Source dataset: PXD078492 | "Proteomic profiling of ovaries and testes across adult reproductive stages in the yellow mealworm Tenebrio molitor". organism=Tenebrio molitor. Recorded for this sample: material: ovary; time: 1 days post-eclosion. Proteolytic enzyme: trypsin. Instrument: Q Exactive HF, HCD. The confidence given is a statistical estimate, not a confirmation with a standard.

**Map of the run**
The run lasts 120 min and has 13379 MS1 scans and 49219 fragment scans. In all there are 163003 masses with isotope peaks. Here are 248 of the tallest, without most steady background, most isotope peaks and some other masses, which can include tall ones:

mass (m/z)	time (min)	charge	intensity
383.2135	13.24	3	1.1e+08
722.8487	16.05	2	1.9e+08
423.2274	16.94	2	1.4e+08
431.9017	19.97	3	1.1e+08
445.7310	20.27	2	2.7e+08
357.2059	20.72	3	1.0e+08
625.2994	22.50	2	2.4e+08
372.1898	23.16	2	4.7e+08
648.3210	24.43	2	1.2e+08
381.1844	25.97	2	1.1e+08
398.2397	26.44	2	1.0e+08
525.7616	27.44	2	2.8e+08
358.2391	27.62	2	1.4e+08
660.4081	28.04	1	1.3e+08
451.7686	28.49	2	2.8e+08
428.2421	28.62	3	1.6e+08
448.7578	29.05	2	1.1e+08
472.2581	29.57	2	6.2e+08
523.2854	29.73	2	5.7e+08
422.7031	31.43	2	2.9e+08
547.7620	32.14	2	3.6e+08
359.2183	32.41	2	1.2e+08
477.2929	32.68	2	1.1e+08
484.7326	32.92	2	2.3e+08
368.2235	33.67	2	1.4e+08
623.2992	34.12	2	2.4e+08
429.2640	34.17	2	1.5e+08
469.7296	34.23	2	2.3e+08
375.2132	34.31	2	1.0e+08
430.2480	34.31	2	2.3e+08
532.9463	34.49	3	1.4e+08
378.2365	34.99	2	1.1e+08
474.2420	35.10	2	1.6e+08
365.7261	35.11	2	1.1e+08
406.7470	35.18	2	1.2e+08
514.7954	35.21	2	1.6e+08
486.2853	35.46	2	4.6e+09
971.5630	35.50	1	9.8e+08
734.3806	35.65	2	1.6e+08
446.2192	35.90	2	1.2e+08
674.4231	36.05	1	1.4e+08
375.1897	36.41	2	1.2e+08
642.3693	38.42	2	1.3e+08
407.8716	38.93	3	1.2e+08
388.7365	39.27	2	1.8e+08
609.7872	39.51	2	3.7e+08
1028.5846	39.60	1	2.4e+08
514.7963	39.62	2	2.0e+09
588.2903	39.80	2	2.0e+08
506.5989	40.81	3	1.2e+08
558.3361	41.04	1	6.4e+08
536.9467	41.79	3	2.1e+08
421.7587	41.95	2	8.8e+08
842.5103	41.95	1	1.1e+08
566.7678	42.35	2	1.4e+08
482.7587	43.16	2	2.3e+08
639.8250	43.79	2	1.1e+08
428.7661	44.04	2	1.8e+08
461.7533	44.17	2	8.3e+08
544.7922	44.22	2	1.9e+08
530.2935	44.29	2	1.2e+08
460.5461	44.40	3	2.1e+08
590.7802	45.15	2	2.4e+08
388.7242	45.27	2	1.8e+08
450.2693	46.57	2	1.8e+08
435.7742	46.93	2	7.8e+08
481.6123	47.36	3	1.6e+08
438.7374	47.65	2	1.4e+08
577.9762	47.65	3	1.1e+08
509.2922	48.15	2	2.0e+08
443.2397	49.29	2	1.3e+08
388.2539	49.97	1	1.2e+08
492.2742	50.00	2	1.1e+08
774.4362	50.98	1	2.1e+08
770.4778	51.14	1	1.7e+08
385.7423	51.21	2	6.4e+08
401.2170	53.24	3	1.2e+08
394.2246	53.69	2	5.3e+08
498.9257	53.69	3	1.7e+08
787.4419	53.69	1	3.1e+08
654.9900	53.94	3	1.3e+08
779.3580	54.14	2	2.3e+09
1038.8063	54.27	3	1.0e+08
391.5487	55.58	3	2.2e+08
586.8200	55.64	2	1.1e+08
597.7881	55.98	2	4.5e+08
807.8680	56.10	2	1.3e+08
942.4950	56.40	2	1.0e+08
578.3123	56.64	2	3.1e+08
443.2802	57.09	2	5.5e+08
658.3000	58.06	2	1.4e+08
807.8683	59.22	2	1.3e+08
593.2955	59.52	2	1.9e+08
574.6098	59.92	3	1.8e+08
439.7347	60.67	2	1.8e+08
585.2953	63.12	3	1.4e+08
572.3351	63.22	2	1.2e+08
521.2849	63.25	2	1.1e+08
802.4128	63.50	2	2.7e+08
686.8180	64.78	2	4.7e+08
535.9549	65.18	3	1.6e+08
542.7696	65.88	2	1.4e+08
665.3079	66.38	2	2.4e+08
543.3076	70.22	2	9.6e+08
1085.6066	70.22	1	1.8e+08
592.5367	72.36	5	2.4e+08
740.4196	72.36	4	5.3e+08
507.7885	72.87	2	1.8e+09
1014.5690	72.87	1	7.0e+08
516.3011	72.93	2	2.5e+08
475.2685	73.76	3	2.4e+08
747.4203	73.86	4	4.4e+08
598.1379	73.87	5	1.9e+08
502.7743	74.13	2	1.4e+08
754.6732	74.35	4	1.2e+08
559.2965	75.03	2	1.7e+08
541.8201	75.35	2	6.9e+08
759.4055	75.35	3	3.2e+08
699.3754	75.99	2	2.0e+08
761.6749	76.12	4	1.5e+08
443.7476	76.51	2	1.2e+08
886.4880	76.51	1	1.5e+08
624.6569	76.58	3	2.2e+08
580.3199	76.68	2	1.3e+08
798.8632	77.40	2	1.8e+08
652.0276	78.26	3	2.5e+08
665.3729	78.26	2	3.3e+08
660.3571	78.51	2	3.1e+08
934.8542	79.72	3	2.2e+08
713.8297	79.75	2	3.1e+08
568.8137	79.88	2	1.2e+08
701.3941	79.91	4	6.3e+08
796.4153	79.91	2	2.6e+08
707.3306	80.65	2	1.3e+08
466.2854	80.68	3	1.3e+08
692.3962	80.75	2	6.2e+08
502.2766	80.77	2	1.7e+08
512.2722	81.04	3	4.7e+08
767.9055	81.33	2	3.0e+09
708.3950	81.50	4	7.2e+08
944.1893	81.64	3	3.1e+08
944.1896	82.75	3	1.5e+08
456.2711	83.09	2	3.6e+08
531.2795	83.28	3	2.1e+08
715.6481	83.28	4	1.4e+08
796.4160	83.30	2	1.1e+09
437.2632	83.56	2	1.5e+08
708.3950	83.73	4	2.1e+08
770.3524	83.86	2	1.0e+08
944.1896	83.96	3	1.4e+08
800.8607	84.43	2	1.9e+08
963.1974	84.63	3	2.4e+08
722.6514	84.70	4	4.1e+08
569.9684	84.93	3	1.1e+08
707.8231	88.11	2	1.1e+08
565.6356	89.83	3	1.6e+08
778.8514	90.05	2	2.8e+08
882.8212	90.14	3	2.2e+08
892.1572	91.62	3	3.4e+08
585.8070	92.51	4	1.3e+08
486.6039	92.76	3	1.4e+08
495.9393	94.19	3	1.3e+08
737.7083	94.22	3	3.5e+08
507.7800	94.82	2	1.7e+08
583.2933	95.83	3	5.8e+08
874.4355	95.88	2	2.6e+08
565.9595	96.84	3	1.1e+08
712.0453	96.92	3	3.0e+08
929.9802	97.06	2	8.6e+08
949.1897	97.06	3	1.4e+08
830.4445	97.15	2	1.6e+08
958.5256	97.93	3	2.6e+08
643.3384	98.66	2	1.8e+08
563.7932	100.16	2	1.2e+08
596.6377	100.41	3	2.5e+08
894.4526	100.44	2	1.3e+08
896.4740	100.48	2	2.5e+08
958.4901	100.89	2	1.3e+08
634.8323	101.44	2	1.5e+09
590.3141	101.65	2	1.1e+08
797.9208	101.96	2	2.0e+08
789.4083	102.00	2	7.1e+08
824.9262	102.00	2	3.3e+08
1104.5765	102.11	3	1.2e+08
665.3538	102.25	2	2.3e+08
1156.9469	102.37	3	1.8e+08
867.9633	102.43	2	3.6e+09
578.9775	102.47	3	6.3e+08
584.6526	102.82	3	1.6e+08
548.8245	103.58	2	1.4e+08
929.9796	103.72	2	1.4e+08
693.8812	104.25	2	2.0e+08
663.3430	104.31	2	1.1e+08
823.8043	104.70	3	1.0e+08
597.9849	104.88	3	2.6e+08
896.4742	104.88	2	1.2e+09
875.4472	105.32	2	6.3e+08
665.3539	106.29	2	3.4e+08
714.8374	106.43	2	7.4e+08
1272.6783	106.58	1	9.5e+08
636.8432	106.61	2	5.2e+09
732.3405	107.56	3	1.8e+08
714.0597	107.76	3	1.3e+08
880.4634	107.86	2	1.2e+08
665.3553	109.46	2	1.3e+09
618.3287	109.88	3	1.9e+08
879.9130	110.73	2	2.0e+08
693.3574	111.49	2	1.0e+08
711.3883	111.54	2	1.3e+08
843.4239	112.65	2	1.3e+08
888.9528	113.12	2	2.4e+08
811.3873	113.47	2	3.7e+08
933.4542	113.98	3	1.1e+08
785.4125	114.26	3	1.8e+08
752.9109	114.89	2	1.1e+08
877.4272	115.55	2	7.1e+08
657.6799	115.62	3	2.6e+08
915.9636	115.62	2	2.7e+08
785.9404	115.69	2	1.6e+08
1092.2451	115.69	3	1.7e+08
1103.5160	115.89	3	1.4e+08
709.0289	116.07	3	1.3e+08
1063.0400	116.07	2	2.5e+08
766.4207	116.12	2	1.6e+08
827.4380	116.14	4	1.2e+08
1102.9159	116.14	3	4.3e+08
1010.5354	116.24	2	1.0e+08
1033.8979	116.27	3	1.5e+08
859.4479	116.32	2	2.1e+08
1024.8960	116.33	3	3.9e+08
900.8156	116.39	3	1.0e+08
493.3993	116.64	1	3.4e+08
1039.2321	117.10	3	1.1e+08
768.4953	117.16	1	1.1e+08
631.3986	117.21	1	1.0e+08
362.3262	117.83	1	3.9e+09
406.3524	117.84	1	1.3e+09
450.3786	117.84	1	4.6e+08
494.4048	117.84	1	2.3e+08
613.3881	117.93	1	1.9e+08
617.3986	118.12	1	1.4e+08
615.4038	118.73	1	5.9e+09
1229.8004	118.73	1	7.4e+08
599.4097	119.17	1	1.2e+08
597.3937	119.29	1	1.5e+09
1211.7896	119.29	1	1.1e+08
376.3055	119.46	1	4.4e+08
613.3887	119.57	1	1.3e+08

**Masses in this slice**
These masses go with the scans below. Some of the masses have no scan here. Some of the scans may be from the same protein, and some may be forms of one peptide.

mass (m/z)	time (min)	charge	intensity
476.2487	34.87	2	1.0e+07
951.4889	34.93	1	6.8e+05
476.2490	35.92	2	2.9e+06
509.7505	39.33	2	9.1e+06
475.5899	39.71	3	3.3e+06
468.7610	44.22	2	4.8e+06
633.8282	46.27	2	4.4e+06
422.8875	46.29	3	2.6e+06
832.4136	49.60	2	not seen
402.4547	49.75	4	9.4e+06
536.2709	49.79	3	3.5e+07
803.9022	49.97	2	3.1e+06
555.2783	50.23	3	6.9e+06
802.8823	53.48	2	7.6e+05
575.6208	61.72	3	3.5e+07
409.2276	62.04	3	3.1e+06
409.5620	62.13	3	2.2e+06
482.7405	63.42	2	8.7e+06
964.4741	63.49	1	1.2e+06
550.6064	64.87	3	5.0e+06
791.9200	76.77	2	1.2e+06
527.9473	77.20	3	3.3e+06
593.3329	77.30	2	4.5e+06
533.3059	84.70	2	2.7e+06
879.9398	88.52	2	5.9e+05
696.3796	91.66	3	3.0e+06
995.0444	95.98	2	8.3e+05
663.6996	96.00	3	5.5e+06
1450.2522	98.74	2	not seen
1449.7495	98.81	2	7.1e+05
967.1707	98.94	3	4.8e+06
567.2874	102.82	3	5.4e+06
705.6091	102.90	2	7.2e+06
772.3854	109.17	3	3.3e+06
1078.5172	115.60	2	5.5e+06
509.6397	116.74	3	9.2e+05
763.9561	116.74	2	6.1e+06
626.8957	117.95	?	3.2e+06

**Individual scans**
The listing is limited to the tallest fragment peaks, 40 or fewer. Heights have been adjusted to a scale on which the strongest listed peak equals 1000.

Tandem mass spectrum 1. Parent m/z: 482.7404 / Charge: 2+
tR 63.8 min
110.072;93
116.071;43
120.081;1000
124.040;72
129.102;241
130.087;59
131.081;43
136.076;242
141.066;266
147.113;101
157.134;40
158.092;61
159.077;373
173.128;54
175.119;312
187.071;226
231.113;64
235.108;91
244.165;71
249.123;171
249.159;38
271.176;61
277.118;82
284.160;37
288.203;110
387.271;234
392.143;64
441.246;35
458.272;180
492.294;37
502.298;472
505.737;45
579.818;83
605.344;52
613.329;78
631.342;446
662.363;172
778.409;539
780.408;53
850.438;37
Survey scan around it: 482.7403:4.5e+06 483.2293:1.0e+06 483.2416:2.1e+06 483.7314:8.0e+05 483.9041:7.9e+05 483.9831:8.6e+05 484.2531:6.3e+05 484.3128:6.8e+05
Peak annotations:
y1 +R 175.119
y2 +L 288.203
y3 +V 387.271
y4 +D 502.298
y5 +E 631.342
y6 +F 778.409
b2 +GE 187.071
y1-NH3 158.092
y2-NH3 271.176
y5-H2O 613.329
a2 159.077
internal EF-CO 249.123
internal EF 277.118
internal FED 392.143
F immonium 120.081
Putative peptide: GEFEDVLR (high)

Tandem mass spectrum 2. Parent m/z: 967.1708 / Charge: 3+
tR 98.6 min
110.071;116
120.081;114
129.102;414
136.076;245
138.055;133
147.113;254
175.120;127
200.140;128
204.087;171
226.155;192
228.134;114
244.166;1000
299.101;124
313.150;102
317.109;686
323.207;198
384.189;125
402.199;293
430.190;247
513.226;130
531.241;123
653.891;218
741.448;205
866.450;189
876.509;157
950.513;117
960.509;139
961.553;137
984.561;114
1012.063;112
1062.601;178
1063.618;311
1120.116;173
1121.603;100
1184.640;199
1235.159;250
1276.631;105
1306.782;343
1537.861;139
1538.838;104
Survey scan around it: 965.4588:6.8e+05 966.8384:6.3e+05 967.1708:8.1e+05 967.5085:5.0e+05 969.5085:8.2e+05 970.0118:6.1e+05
Peak annotations:
y1 +K 147.113
y2 +P 244.166
y13 1306.782
y13^2 653.891
y16 +SGS 1537.861
y18^2 +TI 876.509
y20^2 +GI 961.553
y22^2 +TT 1062.601
y23^2 +D 1120.116
y24^2 +E 1184.640
y25^2 +T 1235.159
b4 317.109
b5 +L 430.190
b6 +T 531.241
y1-H2O 129.102
y2-H2O 226.155
b4-H2O 299.101
b6-H2O 513.226
a5 402.199
internal GGL 228.134
internal PPK 323.207
Putative peptide: DSGGLTEDTTGITISGSPPKPTTISGAIPK via the M+1 peak (fairly high)

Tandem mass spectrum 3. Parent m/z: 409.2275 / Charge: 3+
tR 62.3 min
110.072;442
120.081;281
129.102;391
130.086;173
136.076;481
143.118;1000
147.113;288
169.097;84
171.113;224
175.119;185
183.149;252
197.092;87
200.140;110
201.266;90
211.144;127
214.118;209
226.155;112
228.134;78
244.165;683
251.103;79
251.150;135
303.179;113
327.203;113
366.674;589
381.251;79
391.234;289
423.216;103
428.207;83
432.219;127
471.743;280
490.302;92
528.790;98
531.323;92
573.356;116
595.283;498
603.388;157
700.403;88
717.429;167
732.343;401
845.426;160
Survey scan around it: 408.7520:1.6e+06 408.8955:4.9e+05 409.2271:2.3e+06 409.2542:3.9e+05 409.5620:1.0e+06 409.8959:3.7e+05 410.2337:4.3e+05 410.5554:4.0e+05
Peak annotations:
y1 +R 175.119
y3 +GA 303.179
y4 +E 432.219
y5 +Y 595.283
y6 +H 732.343
y6^2 366.674
y7 +L 845.426
y7^2 423.216
y8^2 +P 471.743
b2 +GI 171.113
b4 +LP 381.251
a2 143.118
internal LP-CO 183.149
internal LP 211.144
internal LH 251.150
H immonium 110.072
Y immonium 136.076
Putative peptide: GILPLHYEGAR (high)
Probably mixed in: VNLVFPK/2 at m/z 408.75, with y1 147.113, b2 214.118, y2 244.165, b3 327.203, y3 391.234, y4 490.302, y5 603.388, y6 717.429

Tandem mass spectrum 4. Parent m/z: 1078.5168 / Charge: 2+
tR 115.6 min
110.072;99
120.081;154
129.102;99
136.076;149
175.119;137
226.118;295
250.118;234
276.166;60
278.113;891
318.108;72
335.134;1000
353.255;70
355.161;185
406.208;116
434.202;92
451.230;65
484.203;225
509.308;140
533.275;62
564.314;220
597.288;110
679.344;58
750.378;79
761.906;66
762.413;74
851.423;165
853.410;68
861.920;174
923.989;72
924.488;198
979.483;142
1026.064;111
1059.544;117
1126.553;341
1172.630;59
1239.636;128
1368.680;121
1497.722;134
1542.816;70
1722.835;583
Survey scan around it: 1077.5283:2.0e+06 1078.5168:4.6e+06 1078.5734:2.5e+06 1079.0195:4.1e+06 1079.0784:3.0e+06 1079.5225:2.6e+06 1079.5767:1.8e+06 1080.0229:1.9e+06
Peak annotations:
y1 +R 175.119
y3 +FE 451.230
y4 +L 564.314
y5 +D 679.344
y6 +A 750.378
y7 +T 851.423
y8 +Q 979.483
y9 +F 1126.553
y10 +I 1239.636
y11 +E 1368.680
y12 +E 1497.722
y14 +PQ 1722.835
y14^2 861.920
b2 +NY 278.113
b3 +G 335.134
b4 +V 434.202
y14-NH3^2 853.410
b3-NH3 318.108
a2 250.118
a4 406.208
internal PQ 226.118
internal PQE 355.161
internal PQEE 484.203
internal PQEEI 597.288
F immonium 120.081
Y immonium 136.076
Putative peptide: NYGVPQEEIFQTADLFER (high)

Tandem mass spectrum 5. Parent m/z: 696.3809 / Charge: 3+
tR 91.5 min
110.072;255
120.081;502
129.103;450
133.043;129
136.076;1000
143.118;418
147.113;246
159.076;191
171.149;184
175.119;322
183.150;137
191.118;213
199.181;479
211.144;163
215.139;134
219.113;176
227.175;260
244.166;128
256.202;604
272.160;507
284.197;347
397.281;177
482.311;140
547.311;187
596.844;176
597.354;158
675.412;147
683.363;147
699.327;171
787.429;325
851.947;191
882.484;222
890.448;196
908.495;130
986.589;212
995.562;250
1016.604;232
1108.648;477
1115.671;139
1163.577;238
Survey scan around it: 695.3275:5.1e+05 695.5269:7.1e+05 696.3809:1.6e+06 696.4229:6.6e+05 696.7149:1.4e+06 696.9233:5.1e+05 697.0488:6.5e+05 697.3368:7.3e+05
Peak annotations:
y1 +K 147.113
y5 547.311
y6 +K 675.412
y9 +ELV 1016.604
y10 +V 1115.671
y16^2 787.429
y17^2 +E 851.947
y18^2 +L 908.495
b2 +TG 159.076
b3 +L 272.160
y1-H2O 129.103
a3 244.166
internal GLL 284.197
Putative peptide: TGLLEGGGSAEVELVKGETIK (fairly high)

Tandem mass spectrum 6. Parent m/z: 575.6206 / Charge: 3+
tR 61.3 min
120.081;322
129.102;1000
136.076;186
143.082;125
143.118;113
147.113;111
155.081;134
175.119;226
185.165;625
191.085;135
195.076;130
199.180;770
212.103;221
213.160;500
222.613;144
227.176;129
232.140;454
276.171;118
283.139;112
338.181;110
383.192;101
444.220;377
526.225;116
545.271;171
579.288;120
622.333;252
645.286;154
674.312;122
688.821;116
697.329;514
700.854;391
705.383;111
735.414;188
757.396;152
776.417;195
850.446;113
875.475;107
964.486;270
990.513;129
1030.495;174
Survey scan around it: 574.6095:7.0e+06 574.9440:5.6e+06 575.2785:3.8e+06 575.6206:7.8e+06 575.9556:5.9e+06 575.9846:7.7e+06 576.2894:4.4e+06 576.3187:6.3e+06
Peak annotations:
y1 +K 147.113
y1-H2O 129.102
y8-NH3 1030.495
y9-H2O^2 579.288
F immonium 120.081
Y immonium 136.076
Putative peptide: EKYQQFTFQDYVK via the M+1 peak (very low); YGNLSATQDDIEKAAK via the M+1 peak (very low)
Different peptides fit this precursor.

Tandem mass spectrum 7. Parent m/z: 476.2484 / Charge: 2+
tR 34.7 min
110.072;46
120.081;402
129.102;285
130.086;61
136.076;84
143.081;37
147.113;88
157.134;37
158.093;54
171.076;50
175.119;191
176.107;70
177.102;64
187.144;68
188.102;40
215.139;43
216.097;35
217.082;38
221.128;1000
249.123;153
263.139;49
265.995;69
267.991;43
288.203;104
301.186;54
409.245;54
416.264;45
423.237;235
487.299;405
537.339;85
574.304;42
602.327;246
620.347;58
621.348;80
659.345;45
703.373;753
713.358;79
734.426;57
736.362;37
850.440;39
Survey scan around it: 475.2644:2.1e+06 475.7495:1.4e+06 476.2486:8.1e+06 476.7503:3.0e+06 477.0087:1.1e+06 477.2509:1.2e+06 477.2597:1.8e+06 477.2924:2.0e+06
Peak annotations:
y1 +R 175.119
y2 +L 288.203
y3 +Q 416.264
y4 +A 487.299
y5 +D 602.327
y6 +T 703.373
y7 +F 850.440
b2 +TF 249.123
y1-NH3 158.093
a2 221.128
internal TD 217.082
F immonium 120.081
Putative peptide: TFTDAQLR (high)

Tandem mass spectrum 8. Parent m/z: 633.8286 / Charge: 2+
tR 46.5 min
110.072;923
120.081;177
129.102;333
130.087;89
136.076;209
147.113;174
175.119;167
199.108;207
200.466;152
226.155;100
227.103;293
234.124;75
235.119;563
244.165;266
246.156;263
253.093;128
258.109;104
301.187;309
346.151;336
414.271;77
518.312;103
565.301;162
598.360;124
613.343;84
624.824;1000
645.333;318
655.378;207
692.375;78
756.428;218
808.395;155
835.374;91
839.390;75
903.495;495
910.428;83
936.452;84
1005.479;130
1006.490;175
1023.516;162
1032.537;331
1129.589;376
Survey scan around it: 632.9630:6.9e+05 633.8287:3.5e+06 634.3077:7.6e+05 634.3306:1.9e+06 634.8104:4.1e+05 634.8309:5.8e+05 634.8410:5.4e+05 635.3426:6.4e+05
Peak annotations:
y1 +K 147.113
y2 +P 244.165
y3 +G 301.187
y4 +L 414.271
y6 +PS 598.360
y7 +G 655.378
y8 +T 756.428
y9 +F 903.495
y10 +E 1032.537
y11 +P 1129.589
y11^2 565.301
b2 +HP 235.119
y1-H2O 129.102
y1-NH3 130.087
y2-H2O 226.155
b3-H2O 346.151
b8-H2O 835.374
b10-H2O 1005.479
p-H2O^2 624.824
internal PE-CO 199.108
internal PE 227.103
H immonium 110.072
F immonium 120.081
Putative peptide: HPEFTGPSLGPK (high)

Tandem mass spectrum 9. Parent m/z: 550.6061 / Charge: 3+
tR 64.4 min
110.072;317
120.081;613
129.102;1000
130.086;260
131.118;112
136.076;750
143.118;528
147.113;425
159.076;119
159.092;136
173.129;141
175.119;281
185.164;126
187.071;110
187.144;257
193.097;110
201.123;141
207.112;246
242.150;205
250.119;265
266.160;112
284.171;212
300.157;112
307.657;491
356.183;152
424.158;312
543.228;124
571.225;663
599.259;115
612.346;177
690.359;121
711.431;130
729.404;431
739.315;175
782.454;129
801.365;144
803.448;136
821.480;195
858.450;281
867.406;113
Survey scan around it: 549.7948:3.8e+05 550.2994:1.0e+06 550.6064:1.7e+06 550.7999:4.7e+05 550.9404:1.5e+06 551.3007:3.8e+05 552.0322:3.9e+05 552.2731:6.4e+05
Peak annotations:
y1 +K 147.113
y2 +H 284.171
y5 +QSI 612.346
y7 +AV 782.454
b4 424.158
b5 +F 571.225
b7 +PA 739.315
y1-H2O 129.102
y1-NH3 130.086
y2-H2O 266.160
a5 543.228
internal EAV 300.157
H immonium 110.072
F immonium 120.081
Putative peptide: [Carbamyl]-GHADFPAEAVQSIHK (medium)

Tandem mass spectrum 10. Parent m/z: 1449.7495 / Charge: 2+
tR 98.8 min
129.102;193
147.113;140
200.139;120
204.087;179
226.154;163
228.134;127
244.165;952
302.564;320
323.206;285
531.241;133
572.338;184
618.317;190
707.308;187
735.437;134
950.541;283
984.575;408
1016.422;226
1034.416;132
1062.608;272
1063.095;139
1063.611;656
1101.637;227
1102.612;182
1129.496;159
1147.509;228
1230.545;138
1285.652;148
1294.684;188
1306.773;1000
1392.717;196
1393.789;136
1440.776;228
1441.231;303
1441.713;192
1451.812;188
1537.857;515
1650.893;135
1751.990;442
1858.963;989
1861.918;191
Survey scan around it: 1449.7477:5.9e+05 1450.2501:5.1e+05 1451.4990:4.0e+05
Peak annotations:
y1 +K 147.113
y2 +P 244.165
y6 572.338
y10 984.575
y13 +PPK 1306.773
y16 +SGS 1537.857
y18 +TI 1751.990
y22^2 1062.608
b6 531.241
b12 1147.509
y1-H2O 129.102
y2-H2O 226.154
b11-H2O 1016.422
b12-H2O 1129.496
b13-H2O 1230.545
p-NH3^2 1441.231
internal GGL 228.134
internal PPK 323.206
Putative peptide: DSGGLTEDTTGITISGSPPKPTTISGAIPK (fairly high)

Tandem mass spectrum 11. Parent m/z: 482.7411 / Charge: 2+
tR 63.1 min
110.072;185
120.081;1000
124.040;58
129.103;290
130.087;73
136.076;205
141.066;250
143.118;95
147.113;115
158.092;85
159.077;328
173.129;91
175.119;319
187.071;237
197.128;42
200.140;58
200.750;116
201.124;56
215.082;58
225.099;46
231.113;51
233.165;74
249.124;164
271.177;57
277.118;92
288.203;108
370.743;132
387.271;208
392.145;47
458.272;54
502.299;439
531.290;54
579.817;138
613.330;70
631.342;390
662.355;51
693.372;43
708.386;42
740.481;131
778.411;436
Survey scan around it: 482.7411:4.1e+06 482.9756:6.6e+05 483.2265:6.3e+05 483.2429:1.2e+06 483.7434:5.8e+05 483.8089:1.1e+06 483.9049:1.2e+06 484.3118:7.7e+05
The same precursor as scan 1. Shared peaks include that scan's b2, y1, y2, y3, y4, y5 and y6.
Peak annotations:
y1 +R 175.119
y2 +L 288.203
y3 +V 387.271
y4 +D 502.299
y5 +E 631.342
y6 +F 778.411
b2 +GE 187.071
y1-NH3 158.092
y2-NH3 271.177
y5-H2O 613.330
a2 159.077
internal EF-CO 249.124
internal EF 277.118
internal FED 392.145
F immonium 120.081
Putative peptide: GEFEDVLR (high)

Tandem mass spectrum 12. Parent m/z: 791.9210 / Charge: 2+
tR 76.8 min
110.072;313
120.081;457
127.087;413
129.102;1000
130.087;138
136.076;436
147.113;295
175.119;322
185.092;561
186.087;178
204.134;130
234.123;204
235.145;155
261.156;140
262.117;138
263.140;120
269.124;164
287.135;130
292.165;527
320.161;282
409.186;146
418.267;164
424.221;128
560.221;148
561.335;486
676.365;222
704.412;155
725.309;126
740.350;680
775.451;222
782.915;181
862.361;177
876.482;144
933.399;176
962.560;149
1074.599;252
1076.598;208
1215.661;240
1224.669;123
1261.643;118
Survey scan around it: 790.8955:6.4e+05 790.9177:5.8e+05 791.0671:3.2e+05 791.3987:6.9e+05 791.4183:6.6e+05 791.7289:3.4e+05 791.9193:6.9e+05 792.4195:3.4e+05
Peak annotations:
y1 +K 147.113
y2 +G 204.134
y3 +G 261.156
y4 +Y 424.221
y8 876.482
y11 +PEL 1215.661
y1-H2O 129.102
y1-NH3 130.087
H immonium 110.072
Y immonium 136.076
Putative peptide: QTHPELPILEYGGK via the M+1 peak (fairly high)

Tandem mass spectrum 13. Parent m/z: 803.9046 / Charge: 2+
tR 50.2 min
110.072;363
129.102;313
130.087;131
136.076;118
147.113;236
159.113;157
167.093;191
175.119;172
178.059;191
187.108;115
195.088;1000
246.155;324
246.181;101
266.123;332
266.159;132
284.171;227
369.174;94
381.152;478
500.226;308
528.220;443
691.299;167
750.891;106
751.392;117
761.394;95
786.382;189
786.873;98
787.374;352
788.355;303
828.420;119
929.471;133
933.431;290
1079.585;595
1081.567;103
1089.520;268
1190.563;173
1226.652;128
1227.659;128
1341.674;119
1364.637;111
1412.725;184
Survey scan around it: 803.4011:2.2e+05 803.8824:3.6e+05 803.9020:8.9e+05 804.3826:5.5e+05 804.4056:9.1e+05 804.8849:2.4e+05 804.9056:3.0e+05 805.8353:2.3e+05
Peak annotations:
y1 +K 147.113
y2 +H 284.171
y10 1079.585
y11 +F 1226.652
y12 +D 1341.674
y13 +A 1412.725
b2 +GH 195.088
b3 +A 266.123
b4 +D 381.152
b5 +F 528.220
y1-H2O 129.102
y1-NH3 130.087
y2-H2O 266.159
a2 167.093
a5 500.226
internal PAEA 369.174
H immonium 110.072
y11 13C 1227.659
Putative peptide: GHADFPAEAVQSIHK (fairly high)

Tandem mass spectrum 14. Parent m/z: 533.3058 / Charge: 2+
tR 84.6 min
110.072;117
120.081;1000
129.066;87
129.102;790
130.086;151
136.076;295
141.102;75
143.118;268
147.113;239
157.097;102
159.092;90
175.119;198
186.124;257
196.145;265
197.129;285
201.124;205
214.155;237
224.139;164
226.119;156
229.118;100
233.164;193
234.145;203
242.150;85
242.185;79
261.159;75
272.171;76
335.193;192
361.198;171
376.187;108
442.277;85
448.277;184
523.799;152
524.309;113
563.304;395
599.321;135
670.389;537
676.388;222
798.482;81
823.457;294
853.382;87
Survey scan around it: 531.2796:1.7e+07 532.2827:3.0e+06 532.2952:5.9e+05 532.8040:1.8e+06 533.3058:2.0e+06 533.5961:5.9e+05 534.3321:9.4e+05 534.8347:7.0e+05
Peak annotations:
y1 +K 147.113
y2 +S 234.145
y3 +T 335.193
y4 +L 448.277
y5 +D 563.304
y6 +I 676.388
y7 +F 823.457
b2 +QL 242.150
y1-H2O 129.102
y1-NH3 130.086
b2-H2O 224.139
b5-H2O 599.321
a2 214.155
p-H2O^2 523.799
internal ID-CO 201.124
internal ID 229.118
internal LF-CO 233.164
internal LF 261.159
internal FID 376.187
F immonium 120.081
Putative peptide: QLFIDLTSK via the M+1 peak (high)

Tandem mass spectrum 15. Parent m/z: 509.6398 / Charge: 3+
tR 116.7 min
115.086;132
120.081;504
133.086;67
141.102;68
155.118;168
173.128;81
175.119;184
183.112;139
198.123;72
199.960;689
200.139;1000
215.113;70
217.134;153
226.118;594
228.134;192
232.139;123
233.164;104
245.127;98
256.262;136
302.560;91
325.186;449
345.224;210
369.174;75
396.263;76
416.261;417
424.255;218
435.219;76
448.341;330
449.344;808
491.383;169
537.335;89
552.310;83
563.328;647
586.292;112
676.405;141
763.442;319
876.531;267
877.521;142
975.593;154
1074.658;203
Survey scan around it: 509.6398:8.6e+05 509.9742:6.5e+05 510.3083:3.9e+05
Peak annotations:
y1 +R 175.119
y2 +G 232.139
y3 +L 345.224
y4 +A 416.261
y5 +F 563.328
y6 +L 676.405
y7 +S 763.442
y8 +L 876.531
y9 +V 975.593
y10 +V 1074.658
b2 +NI 228.134
b3 +P 325.186
b5 +QV 552.310
y2-NH3 215.113
a2 200.139
internal PQ-CO 198.123
internal PQ 226.118
internal PQVV 424.255
internal PQVVL 537.335
F immonium 120.081
Putative peptide: NIPQVVLSLFALGR (high)

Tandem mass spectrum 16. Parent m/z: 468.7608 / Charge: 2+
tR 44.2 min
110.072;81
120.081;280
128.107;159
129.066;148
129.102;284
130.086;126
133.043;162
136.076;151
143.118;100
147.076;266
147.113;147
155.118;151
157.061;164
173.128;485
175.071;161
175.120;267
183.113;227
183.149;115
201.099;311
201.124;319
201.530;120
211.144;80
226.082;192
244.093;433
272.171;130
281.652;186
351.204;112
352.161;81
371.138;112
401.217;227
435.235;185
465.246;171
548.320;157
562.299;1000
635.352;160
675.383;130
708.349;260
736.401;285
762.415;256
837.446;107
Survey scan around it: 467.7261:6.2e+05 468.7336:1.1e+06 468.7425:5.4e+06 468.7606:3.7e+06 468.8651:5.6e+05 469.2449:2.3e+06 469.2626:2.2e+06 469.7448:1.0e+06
Peak annotations:
y1 +K 147.113
y3 +FG 351.204
y4 +N 465.246
y6 +GI 635.352
y7 +T 736.401
y8 +T 837.446
b2 +VT 201.124
y1-H2O 129.102
y1-NH3 130.086
b2-H2O 183.113
a2 173.128
F immonium 120.081
Putative peptide: VTTGINFGK (high)

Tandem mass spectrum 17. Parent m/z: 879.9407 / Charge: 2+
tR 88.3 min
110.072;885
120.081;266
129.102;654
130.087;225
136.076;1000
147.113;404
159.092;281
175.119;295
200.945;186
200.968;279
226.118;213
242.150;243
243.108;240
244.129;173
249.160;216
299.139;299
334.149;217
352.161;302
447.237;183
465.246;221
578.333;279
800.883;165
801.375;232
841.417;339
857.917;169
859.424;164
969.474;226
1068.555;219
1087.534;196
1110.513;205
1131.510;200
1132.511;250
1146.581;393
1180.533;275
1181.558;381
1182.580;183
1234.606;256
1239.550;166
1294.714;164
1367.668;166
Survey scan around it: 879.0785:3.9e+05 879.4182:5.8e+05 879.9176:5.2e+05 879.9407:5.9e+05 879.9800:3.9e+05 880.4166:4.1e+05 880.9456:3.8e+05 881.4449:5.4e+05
Peak annotations:
y1 +K 147.113
y10 1146.581
y1-H2O 129.102
y1-NH3 130.087
Putative peptide: IENQQGMQNLDDIIK (low)

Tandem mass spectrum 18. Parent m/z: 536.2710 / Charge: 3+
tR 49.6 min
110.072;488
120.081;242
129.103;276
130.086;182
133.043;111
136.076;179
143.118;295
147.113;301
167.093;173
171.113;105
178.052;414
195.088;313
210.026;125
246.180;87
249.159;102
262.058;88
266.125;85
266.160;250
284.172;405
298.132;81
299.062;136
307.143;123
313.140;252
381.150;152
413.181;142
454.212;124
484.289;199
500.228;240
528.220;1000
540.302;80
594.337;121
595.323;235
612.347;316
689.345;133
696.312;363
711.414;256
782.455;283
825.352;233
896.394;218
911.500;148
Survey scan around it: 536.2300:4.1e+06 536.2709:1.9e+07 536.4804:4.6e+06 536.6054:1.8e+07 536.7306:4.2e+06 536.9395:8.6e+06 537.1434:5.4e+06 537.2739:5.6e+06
The same neutral mass as scan 13, in a different charge state. Recurring here: that scan's b2, b3, b4, b5, y1 and y2.
Peak annotations:
y1 +K 147.113
y2 +H 284.172
y4 +SI 484.289
y5 +Q 612.347
y6 +V 711.414
y7 +A 782.455
y8 +E 911.500
y10^2 +PA 540.302
b2 +GH 195.088
b3 +A 266.125
b4 +D 381.150
b5 +F 528.220
b6^2 +P 313.140
b7 +A 696.312
b8 +E 825.352
b8^2 413.181
b9 +A 896.394
y1-H2O 129.103
y1-NH3 130.086
y2-H2O 266.160
y5-H2O 594.337
y5-NH3 595.323
a2 167.093
a5 500.228
internal AV-CO 143.118
internal AV 171.113
H immonium 110.072
F immonium 120.081
Putative peptide: GHADFPAEAVQSIHK (high)

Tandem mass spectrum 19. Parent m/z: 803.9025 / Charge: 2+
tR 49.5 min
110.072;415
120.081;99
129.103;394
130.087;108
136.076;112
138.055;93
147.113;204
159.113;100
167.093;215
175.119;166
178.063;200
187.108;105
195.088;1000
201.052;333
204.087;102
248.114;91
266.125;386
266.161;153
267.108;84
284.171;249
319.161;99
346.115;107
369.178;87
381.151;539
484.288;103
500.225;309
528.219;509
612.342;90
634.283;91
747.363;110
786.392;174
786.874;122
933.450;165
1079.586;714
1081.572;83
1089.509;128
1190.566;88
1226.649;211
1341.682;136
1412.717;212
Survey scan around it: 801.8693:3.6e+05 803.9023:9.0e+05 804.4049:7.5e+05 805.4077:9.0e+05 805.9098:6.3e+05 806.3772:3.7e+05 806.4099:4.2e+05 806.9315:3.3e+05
Same neutral mass as scan 18, at another charge and at about the same time. Recurring here: that scan's b2, b3, b4, b5, y1, y2, y4 and y5.
Peak annotations:
y1 +K 147.113
y2 +H 284.171
y4 +SI 484.288
y5 +Q 612.342
y10 1079.586
y11 +F 1226.649
y12 +D 1341.682
y13 +A 1412.717
b2 +GH 195.088
b3 +A 266.125
b4 +D 381.151
b5 +F 528.219
y1-H2O 129.103
y1-NH3 130.087
y2-H2O 266.161
b3-H2O 248.114
a2 167.093
a5 500.225
internal PAEA 369.178
H immonium 110.072
F immonium 120.081
Putative peptide: GHADFPAEAVQSIHK (high)

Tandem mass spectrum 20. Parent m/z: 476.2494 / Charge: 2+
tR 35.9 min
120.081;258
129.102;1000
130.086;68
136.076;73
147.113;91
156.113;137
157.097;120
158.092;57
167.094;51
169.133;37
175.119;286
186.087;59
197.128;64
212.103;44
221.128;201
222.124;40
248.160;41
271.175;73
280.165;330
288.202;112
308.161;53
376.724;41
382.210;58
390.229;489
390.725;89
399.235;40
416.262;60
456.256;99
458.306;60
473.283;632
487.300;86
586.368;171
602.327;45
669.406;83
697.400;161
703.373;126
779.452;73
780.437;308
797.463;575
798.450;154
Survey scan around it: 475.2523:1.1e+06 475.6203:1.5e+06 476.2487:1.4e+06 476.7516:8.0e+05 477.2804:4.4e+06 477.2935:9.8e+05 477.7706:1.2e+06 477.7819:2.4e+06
The same precursor as scan 7. The peaks in common include that scan's y1, y2, y3, y4, y5 and y6.
Peak annotations:
y1 +R 175.119
y2 +L 288.202
y3 +Q 416.262
y4 +A 487.300
y5 +D 602.327
y6 +T 703.373
y1-NH3 158.092
y2-NH3 271.175
y3-NH3 399.235
a2 221.128
F immonium 120.081
Putative peptide: TFTDAQLR (high)

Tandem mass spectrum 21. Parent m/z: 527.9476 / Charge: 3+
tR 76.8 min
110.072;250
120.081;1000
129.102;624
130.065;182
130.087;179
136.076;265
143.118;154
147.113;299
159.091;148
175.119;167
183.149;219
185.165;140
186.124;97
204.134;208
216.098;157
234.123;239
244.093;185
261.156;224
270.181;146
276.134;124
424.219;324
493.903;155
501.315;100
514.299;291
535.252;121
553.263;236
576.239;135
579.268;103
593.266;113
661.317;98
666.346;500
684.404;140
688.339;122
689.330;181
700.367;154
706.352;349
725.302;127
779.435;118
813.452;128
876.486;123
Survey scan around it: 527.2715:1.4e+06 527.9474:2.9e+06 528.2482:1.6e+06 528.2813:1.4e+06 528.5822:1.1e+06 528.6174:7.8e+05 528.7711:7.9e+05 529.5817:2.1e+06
Peak annotations:
y1 +K 147.113
y2 +G 204.134
y3 +G 261.156
y4 +Y 424.219
y5 +E 553.263
y6 +L 666.346
y7 +I 779.435
y8 +P 876.486
b5 593.266
b6 +L 706.352
y1-H2O 129.102
y1-NH3 130.087
y2-H2O 186.124
y5-H2O 535.252
b5-NH3 576.239
b6-H2O 688.339
b6-NH3 689.330
H immonium 110.072
Y immonium 136.076
Putative peptide: QTHPELPILEYGGK (high)

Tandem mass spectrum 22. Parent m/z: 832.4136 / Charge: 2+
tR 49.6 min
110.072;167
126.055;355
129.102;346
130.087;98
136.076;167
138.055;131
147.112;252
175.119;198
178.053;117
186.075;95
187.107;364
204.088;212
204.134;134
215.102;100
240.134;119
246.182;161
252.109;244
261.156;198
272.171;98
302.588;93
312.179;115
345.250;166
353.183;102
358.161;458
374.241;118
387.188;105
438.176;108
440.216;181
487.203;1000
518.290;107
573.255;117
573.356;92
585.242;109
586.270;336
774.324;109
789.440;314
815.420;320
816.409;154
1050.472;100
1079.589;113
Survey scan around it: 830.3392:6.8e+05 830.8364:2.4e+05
Peak annotations:
y1 +K 147.112
y10 1079.589
b2 +GH[Carbamidomethyl] 252.109
b4 +AD 438.176
b5 +F 585.242
y1-H2O 129.102
y1-NH3 130.087
H immonium 110.072
Putative peptide: GH[Carbamidomethyl]ADFPAEAVQSIHK (very low)

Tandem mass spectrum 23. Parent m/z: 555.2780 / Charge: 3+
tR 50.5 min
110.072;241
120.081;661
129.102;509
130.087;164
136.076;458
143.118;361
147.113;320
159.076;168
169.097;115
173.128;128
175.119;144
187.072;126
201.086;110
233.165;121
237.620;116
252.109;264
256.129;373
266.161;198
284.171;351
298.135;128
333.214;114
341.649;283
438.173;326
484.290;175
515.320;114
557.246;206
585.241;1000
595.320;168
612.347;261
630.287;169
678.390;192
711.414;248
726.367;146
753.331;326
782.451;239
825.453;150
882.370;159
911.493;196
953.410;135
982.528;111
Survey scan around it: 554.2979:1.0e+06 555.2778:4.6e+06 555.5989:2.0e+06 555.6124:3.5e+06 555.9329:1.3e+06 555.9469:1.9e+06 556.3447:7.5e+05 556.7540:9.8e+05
Against scan 13, this peptide measures about 57.02 Da heavier. Recurring here: scan 13's y1 and y2. Moved by the same mass: that scan's b2 to 252.109, b4 to 438.173, b5 to 585.241.
Peak annotations:
y1 +K 147.113
y2 +H 284.171
y4 +SI 484.290
y5 +Q 612.347
y6 +V 711.414
y7 +A 782.451
y8 +E 911.493
y9 +A 982.528
b2 +[Carbamidomethyl]-GH 252.109
b4 +AD 438.173
b5 +F 585.241
b6^2 +P 341.649
b7 +A 753.331
b8 +E 882.370
b9 +A 953.410
y1-H2O 129.102
y1-NH3 130.087
y2-H2O 266.161
y5-NH3 595.320
a5 557.246
internal AD-CO 159.076
internal PA 169.097
internal AD 187.072
internal AE 201.086
H immonium 110.072
F immonium 120.081
Putative peptide: [Carbamidomethyl]-GHADFPAEAVQSIHK (low); GH[Carbamidomethyl]ADFPAEAVQSIHK (very low)
Same sequence; the site is what is uncertain.

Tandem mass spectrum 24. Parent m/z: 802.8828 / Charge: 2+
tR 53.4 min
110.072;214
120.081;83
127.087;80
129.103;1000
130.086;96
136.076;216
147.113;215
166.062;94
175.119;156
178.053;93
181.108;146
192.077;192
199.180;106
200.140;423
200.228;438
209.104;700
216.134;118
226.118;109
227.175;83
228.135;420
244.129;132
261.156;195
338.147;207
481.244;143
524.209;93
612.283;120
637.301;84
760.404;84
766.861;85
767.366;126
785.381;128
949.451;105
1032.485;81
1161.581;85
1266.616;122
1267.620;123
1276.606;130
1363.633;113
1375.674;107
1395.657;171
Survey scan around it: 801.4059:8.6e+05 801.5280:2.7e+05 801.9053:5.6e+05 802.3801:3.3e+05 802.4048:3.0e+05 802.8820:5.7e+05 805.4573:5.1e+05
Peak annotations:
y1 +K 147.113
y2 +N 261.156
y4 +GY 481.244
y5 +M 612.283
y11 1266.616
y12 +E 1395.657
y13^2 +H 766.861
b2 +AH 209.104
b3 +E 338.147
b5 +GE 524.209
b6 +L 637.301
y1-H2O 129.103
y1-NH3 130.086
y2-NH3 244.129
a2 181.108
H immonium 110.072
Y immonium 136.076
y13^2 13C 767.366
y11 13C 1267.620
Putative peptide: AHEGELNLQMGYNK via the M+1 peak (high)

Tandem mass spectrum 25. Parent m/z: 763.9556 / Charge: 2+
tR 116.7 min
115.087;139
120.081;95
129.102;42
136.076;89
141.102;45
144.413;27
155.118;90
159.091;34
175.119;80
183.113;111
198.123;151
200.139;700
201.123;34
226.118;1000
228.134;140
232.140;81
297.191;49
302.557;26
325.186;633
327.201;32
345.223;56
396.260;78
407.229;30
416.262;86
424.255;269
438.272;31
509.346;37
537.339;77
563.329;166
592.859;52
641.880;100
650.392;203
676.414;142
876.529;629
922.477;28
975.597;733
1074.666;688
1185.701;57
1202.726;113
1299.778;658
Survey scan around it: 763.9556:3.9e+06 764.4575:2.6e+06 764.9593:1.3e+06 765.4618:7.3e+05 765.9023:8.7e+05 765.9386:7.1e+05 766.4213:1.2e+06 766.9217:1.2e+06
The same neutral mass as scan 15, in a different charge state and at about the same time. The peaks in common include scan 15's y2, y3, y4, y5, y6, y8, y9 and y10.
Peak annotations:
y1 +R 175.119
y2 +G 232.140
y3 +L 345.223
y4 +A 416.262
y5 +F 563.329
y6 +L 676.414
y8 +LS 876.529
y9 +V 975.597
y10 +V 1074.666
y11 +Q 1202.726
y12 +P 1299.778
y12^2 650.392
b2 +NI 228.134
b3 +P 325.186
y11-NH3 1185.701
y11-H2O^2 592.859
y12-NH3^2 641.880
a2 200.139
a3 297.191
internal LS-H2O 183.113
internal PQ-CO 198.123
internal LS 201.123
internal PQ 226.118
internal QVV 327.201
internal PQVV 424.255
internal IPQV 438.272
internal PQVVL 537.339
F immonium 120.081
Putative peptide: NIPQVVLSLFALGR (high)

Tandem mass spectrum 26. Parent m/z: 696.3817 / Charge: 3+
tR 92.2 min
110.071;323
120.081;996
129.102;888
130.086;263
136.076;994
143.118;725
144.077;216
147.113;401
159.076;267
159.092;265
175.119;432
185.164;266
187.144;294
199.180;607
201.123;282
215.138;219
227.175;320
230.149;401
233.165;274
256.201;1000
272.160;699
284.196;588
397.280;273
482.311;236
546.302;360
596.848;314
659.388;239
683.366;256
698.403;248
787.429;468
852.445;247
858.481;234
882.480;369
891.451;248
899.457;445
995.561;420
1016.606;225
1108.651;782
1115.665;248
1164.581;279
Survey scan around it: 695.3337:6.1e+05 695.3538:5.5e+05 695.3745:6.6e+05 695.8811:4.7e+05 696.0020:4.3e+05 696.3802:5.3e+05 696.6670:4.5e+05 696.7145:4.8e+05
Same precursor as scan 5. Shared peaks include scan 5's b2, b3, y1, y9, y10 and y16^2.
Peak annotations:
y1 +K 147.113
y9 1016.606
y10 +V 1115.665
y16^2 787.429
b2 +TG 159.076
b3 +L 272.160
y1-H2O 129.102
y1-NH3 130.086
Putative peptide: TGLLEGGGSAEVELVKGETIK (fairly high)

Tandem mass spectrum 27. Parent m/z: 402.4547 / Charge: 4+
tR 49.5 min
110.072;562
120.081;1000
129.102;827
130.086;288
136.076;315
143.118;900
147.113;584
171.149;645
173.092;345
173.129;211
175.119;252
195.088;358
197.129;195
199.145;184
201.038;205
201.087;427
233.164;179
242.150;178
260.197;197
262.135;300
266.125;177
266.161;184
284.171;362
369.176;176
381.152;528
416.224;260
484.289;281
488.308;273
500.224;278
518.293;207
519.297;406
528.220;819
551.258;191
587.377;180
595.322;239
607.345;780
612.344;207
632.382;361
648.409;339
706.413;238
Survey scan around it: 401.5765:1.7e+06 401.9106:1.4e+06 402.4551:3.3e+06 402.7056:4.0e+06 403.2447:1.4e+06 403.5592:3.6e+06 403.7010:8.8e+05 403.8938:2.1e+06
The same neutral mass as scan 19, at another charge and at about the same time. Shared peaks include scan 19's b2, b3, b4, b5, y1, y2, y4 and y5.
Peak annotations:
y1 +K 147.113
y2 +H 284.171
y4 +SI 484.289
y5 +Q 612.344
b2 +GH 195.088
b3 +A 266.125
b4 +D 381.152
b5 +F 528.220
y1-H2O 129.102
y1-NH3 130.086
y2-H2O 266.161
y5-NH3 595.322
a5 500.224
internal PAEA 369.176
H immonium 110.072
F immonium 120.081
Putative peptide: GHADFPAEAVQSIHK (high)

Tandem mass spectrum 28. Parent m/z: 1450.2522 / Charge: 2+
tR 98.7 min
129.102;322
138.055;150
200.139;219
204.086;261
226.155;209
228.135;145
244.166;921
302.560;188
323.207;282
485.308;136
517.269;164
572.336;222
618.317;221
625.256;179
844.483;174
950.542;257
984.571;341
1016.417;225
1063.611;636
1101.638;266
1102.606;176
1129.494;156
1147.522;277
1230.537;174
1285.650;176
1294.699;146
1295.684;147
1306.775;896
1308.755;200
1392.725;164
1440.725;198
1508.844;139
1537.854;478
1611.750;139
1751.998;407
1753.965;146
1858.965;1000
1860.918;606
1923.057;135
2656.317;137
Peak annotations:
y2 +PK 244.166
y5 +GAI 485.308
y6 +S 572.336
y10 984.571
y13 +PPK 1306.775
y16 +SGS 1537.854
y18 +TI 1751.998
b12 1147.522
y1-H2O 129.102
y2-H2O 226.155
b11-H2O 1016.417
b12-H2O 1129.494
b13-H2O 1230.537
p-H2O^2 1440.725
internal GGL 228.135
internal PPK 323.207
Putative peptide: DSGGLTEDTTGITISGSPPKPTTISGAIPK via the M+1 peak (low)

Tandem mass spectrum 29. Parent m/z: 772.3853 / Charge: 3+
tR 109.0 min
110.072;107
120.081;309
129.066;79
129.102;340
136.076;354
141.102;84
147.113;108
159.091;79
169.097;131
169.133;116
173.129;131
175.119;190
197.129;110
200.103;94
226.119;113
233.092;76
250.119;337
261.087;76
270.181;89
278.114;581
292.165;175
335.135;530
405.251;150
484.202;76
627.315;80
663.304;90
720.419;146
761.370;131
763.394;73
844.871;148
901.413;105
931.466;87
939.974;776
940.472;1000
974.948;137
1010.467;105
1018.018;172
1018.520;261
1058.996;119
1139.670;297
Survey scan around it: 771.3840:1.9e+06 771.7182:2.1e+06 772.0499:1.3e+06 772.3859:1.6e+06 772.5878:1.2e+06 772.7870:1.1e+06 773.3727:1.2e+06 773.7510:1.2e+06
Peak annotations:
y1 +R 175.119
y5 720.419
y15^2 939.974
y17^2 +GV 1018.018
b2 +NY 278.114
b3 +G 335.135
y15-NH3^2 931.466
b2-NH3 261.087
a2 250.119
internal VP-CO 169.133
internal VP 197.129
internal PQ 226.119
internal PQEE 484.202
F immonium 120.081
Y immonium 136.076
y15^2 13C 940.472
y17^2 13C 1018.520
Putative peptide: NYGVPQEEIFQTADLFERR via the M+3 peak (fairly high)

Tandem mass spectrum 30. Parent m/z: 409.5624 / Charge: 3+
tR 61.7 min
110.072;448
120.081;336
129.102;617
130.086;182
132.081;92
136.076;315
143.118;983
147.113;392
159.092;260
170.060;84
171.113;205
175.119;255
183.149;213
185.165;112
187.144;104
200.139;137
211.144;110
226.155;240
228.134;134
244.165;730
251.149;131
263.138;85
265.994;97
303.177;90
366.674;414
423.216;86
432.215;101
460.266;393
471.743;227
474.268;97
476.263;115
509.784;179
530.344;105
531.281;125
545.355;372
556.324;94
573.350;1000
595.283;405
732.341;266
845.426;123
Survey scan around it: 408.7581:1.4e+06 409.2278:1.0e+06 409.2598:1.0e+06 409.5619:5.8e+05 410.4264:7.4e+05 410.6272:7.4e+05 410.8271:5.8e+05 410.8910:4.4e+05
Peak annotations:
y1 +R 175.119
y3 +GA 303.177
y5 +YE 595.283
y6 +H 732.341
y6^2 366.674
y7 +L 845.426
y7^2 423.216
y8^2 +P 471.743
b2 +GI 171.113
a2 143.118
H immonium 110.072
Y immonium 136.076
Putative peptide: GILPLHYEGAR via the M+1 peak (high)

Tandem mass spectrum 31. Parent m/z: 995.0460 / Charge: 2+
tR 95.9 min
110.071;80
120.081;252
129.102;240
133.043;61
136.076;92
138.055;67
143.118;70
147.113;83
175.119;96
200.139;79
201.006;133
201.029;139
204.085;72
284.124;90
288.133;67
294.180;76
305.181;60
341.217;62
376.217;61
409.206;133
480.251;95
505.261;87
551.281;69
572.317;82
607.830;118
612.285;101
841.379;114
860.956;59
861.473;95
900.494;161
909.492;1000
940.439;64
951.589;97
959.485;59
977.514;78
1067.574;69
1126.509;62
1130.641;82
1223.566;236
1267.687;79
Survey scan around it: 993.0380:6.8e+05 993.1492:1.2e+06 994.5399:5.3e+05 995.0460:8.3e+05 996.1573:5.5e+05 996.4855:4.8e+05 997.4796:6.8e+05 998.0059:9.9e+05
Peak annotations:
y1 +K 147.113
y3 +SA 305.181
y4 +A 376.217
y5 +E 505.261
y12 1130.641
y13 +H 1267.687
y18^2 860.956
y19^2 +P 909.492
b10 959.485
b10^2 480.251
y1-H2O 129.102
y2-H2O 200.139
y19-H2O^2 900.494
a2 143.118
internal VPP 294.180
internal PPVD 409.206
internal PPVDAA 551.281
H immonium 110.071
Putative peptide: AVPPVDAAHTVAIAAVEASAK via the M+1 peak (fairly high)

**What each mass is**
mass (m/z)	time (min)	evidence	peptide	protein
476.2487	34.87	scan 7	TFTDAQLR	Calponin-homology (CH) domain-containing protein (A0A8J6HGR7)
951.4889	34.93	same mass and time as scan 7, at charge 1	TFTDAQLR	Calponin-homology (CH) domain-containing protein (A0A8J6HGR7)
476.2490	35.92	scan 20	TFTDAQLR	Calponin-homology (CH) domain-containing protein (A0A8J6HGR7)
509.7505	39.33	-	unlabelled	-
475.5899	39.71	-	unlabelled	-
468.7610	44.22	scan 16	VTTGINFGK	Pyruvate kinase (A0A8J6HG43)
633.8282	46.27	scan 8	HPEFTGPSLGPK	Calponin-homology (CH) domain-containing protein (A0A8J6HGR7)
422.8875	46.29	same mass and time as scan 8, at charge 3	HPEFTGPSLGPK	Calponin-homology (CH) domain-containing protein (A0A8J6HGR7)
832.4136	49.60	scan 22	GH[Carbamidomethyl]ADFPAEAVQSIHK (only a guess)	Secreted protein (A0A8J6LHJ4), if the peptide is right
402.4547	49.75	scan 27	GHADFPAEAVQSIHK	Secreted protein (A0A8J6LHJ4)
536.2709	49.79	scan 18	GHADFPAEAVQSIHK	Secreted protein (A0A8J6LHJ4)
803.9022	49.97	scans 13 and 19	GHADFPAEAVQSIHK	Secreted protein (A0A8J6LHJ4)
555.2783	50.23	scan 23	[Carbamidomethyl]-GHADFPAEAVQSIHK (uncertain)	Secreted protein (A0A8J6LHJ4), if the peptide is right
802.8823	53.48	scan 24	AHEGELNLQMGYNK via the M+1 peak	Calponin-homology (CH) domain-containing protein (A0A8J6HGR7)
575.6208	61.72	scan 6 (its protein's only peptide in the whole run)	EKYQQFTFQDYVK via the M+1 peak (only a guess)	Lysosomal Pro-X carboxypeptidase (A0A8J6HEY4), if the peptide is right (rests on one peptide)
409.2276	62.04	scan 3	GILPLHYEGAR	Pyruvate kinase (A0A8J6HG43)
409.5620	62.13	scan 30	GILPLHYEGAR via the M+1 peak	Pyruvate kinase (A0A8J6HG43)
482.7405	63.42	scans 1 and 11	GEFEDVLR	Calponin-homology (CH) domain-containing protein (A0A8J6HGR7)
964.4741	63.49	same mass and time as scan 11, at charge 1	GEFEDVLR	Calponin-homology (CH) domain-containing protein (A0A8J6HGR7)
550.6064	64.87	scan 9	[Carbamyl]-GHADFPAEAVQSIHK (uncertain)	Secreted protein (A0A8J6LHJ4), if the peptide is right
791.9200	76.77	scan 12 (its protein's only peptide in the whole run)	QTHPELPILEYGGK via the M+1 peak	Lysosomal Pro-X carboxypeptidase (A0A8J6HEY4) (rests on one peptide)
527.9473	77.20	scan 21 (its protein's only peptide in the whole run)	QTHPELPILEYGGK	Lysosomal Pro-X carboxypeptidase (A0A8J6HEY4) (rests on one peptide)
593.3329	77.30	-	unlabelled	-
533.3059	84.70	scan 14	QLFIDLTSK via the M+1 peak	Pyruvate kinase (A0A8J6HG43)
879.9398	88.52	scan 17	IENQQGMQNLDDIIK (uncertain)	Pyruvate kinase (A0A8J6HG43), if the peptide is right
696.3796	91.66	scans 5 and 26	TGLLEGGGSAEVELVKGETIK	Pyruvate kinase (A0A8J6HG43)
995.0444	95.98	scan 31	AVPPVDAAHTVAIAAVEASAK via the M+1 peak	Pyruvate kinase (A0A8J6HG43)
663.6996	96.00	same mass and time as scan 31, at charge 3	AVPPVDAAHTVAIAAVEASAK via the M+1 peak	Pyruvate kinase (A0A8J6HG43)
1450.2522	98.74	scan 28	DSGGLTEDTTGITISGSPPKPTTISGAIPK via the M+1 peak (uncertain)	Secreted protein (A0A8J6LHJ4), if the peptide is right
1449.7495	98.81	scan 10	DSGGLTEDTTGITISGSPPKPTTISGAIPK	Secreted protein (A0A8J6LHJ4)
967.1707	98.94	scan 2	DSGGLTEDTTGITISGSPPKPTTISGAIPK via the M+1 peak	Secreted protein (A0A8J6LHJ4)
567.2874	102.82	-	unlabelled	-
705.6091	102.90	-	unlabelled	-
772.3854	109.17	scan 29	NYGVPQEEIFQTADLFERR via the M+3 peak	Calponin-homology (CH) domain-containing protein (A0A8J6HGR7)
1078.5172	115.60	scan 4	NYGVPQEEIFQTADLFER	Calponin-homology (CH) domain-containing protein (A0A8J6HGR7)
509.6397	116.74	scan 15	NIPQVVLSLFALGR	Calponin-homology (CH) domain-containing protein (A0A8J6HGR7)
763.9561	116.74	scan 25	NIPQVVLSLFALGR	Calponin-homology (CH) domain-containing protein (A0A8J6HGR7)
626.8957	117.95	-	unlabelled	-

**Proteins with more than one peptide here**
- Scans 1, 4, 7, 8, 11, 15, 20, 24, 25 and 29: 7 peptides of Calponin-homology (CH) domain-containing protein (GEV33_008924, A0A8J6HGR7). These scans cover residues 27-34, 76-108, 113-124 and 132-153 of its 395 residues.
- Scans 2, 10, 13, 18, 19 and 27: 2 peptides of Secreted protein (GEV33_003483, A0A8J6LHJ4). These scans cover residues 114-158 of its 231 residues. Scans 9, 22, 23 and 28 may belong here too.
- Scans 3, 5, 14, 16, 26, 30 and 31: 5 peptides of Pyruvate kinase (GEV33_008774, A0A8J6HG43). These scans cover residues 308-328, 580-609, 655-665 and 677-685 of its 717 residues. Scan 17 may belong here too.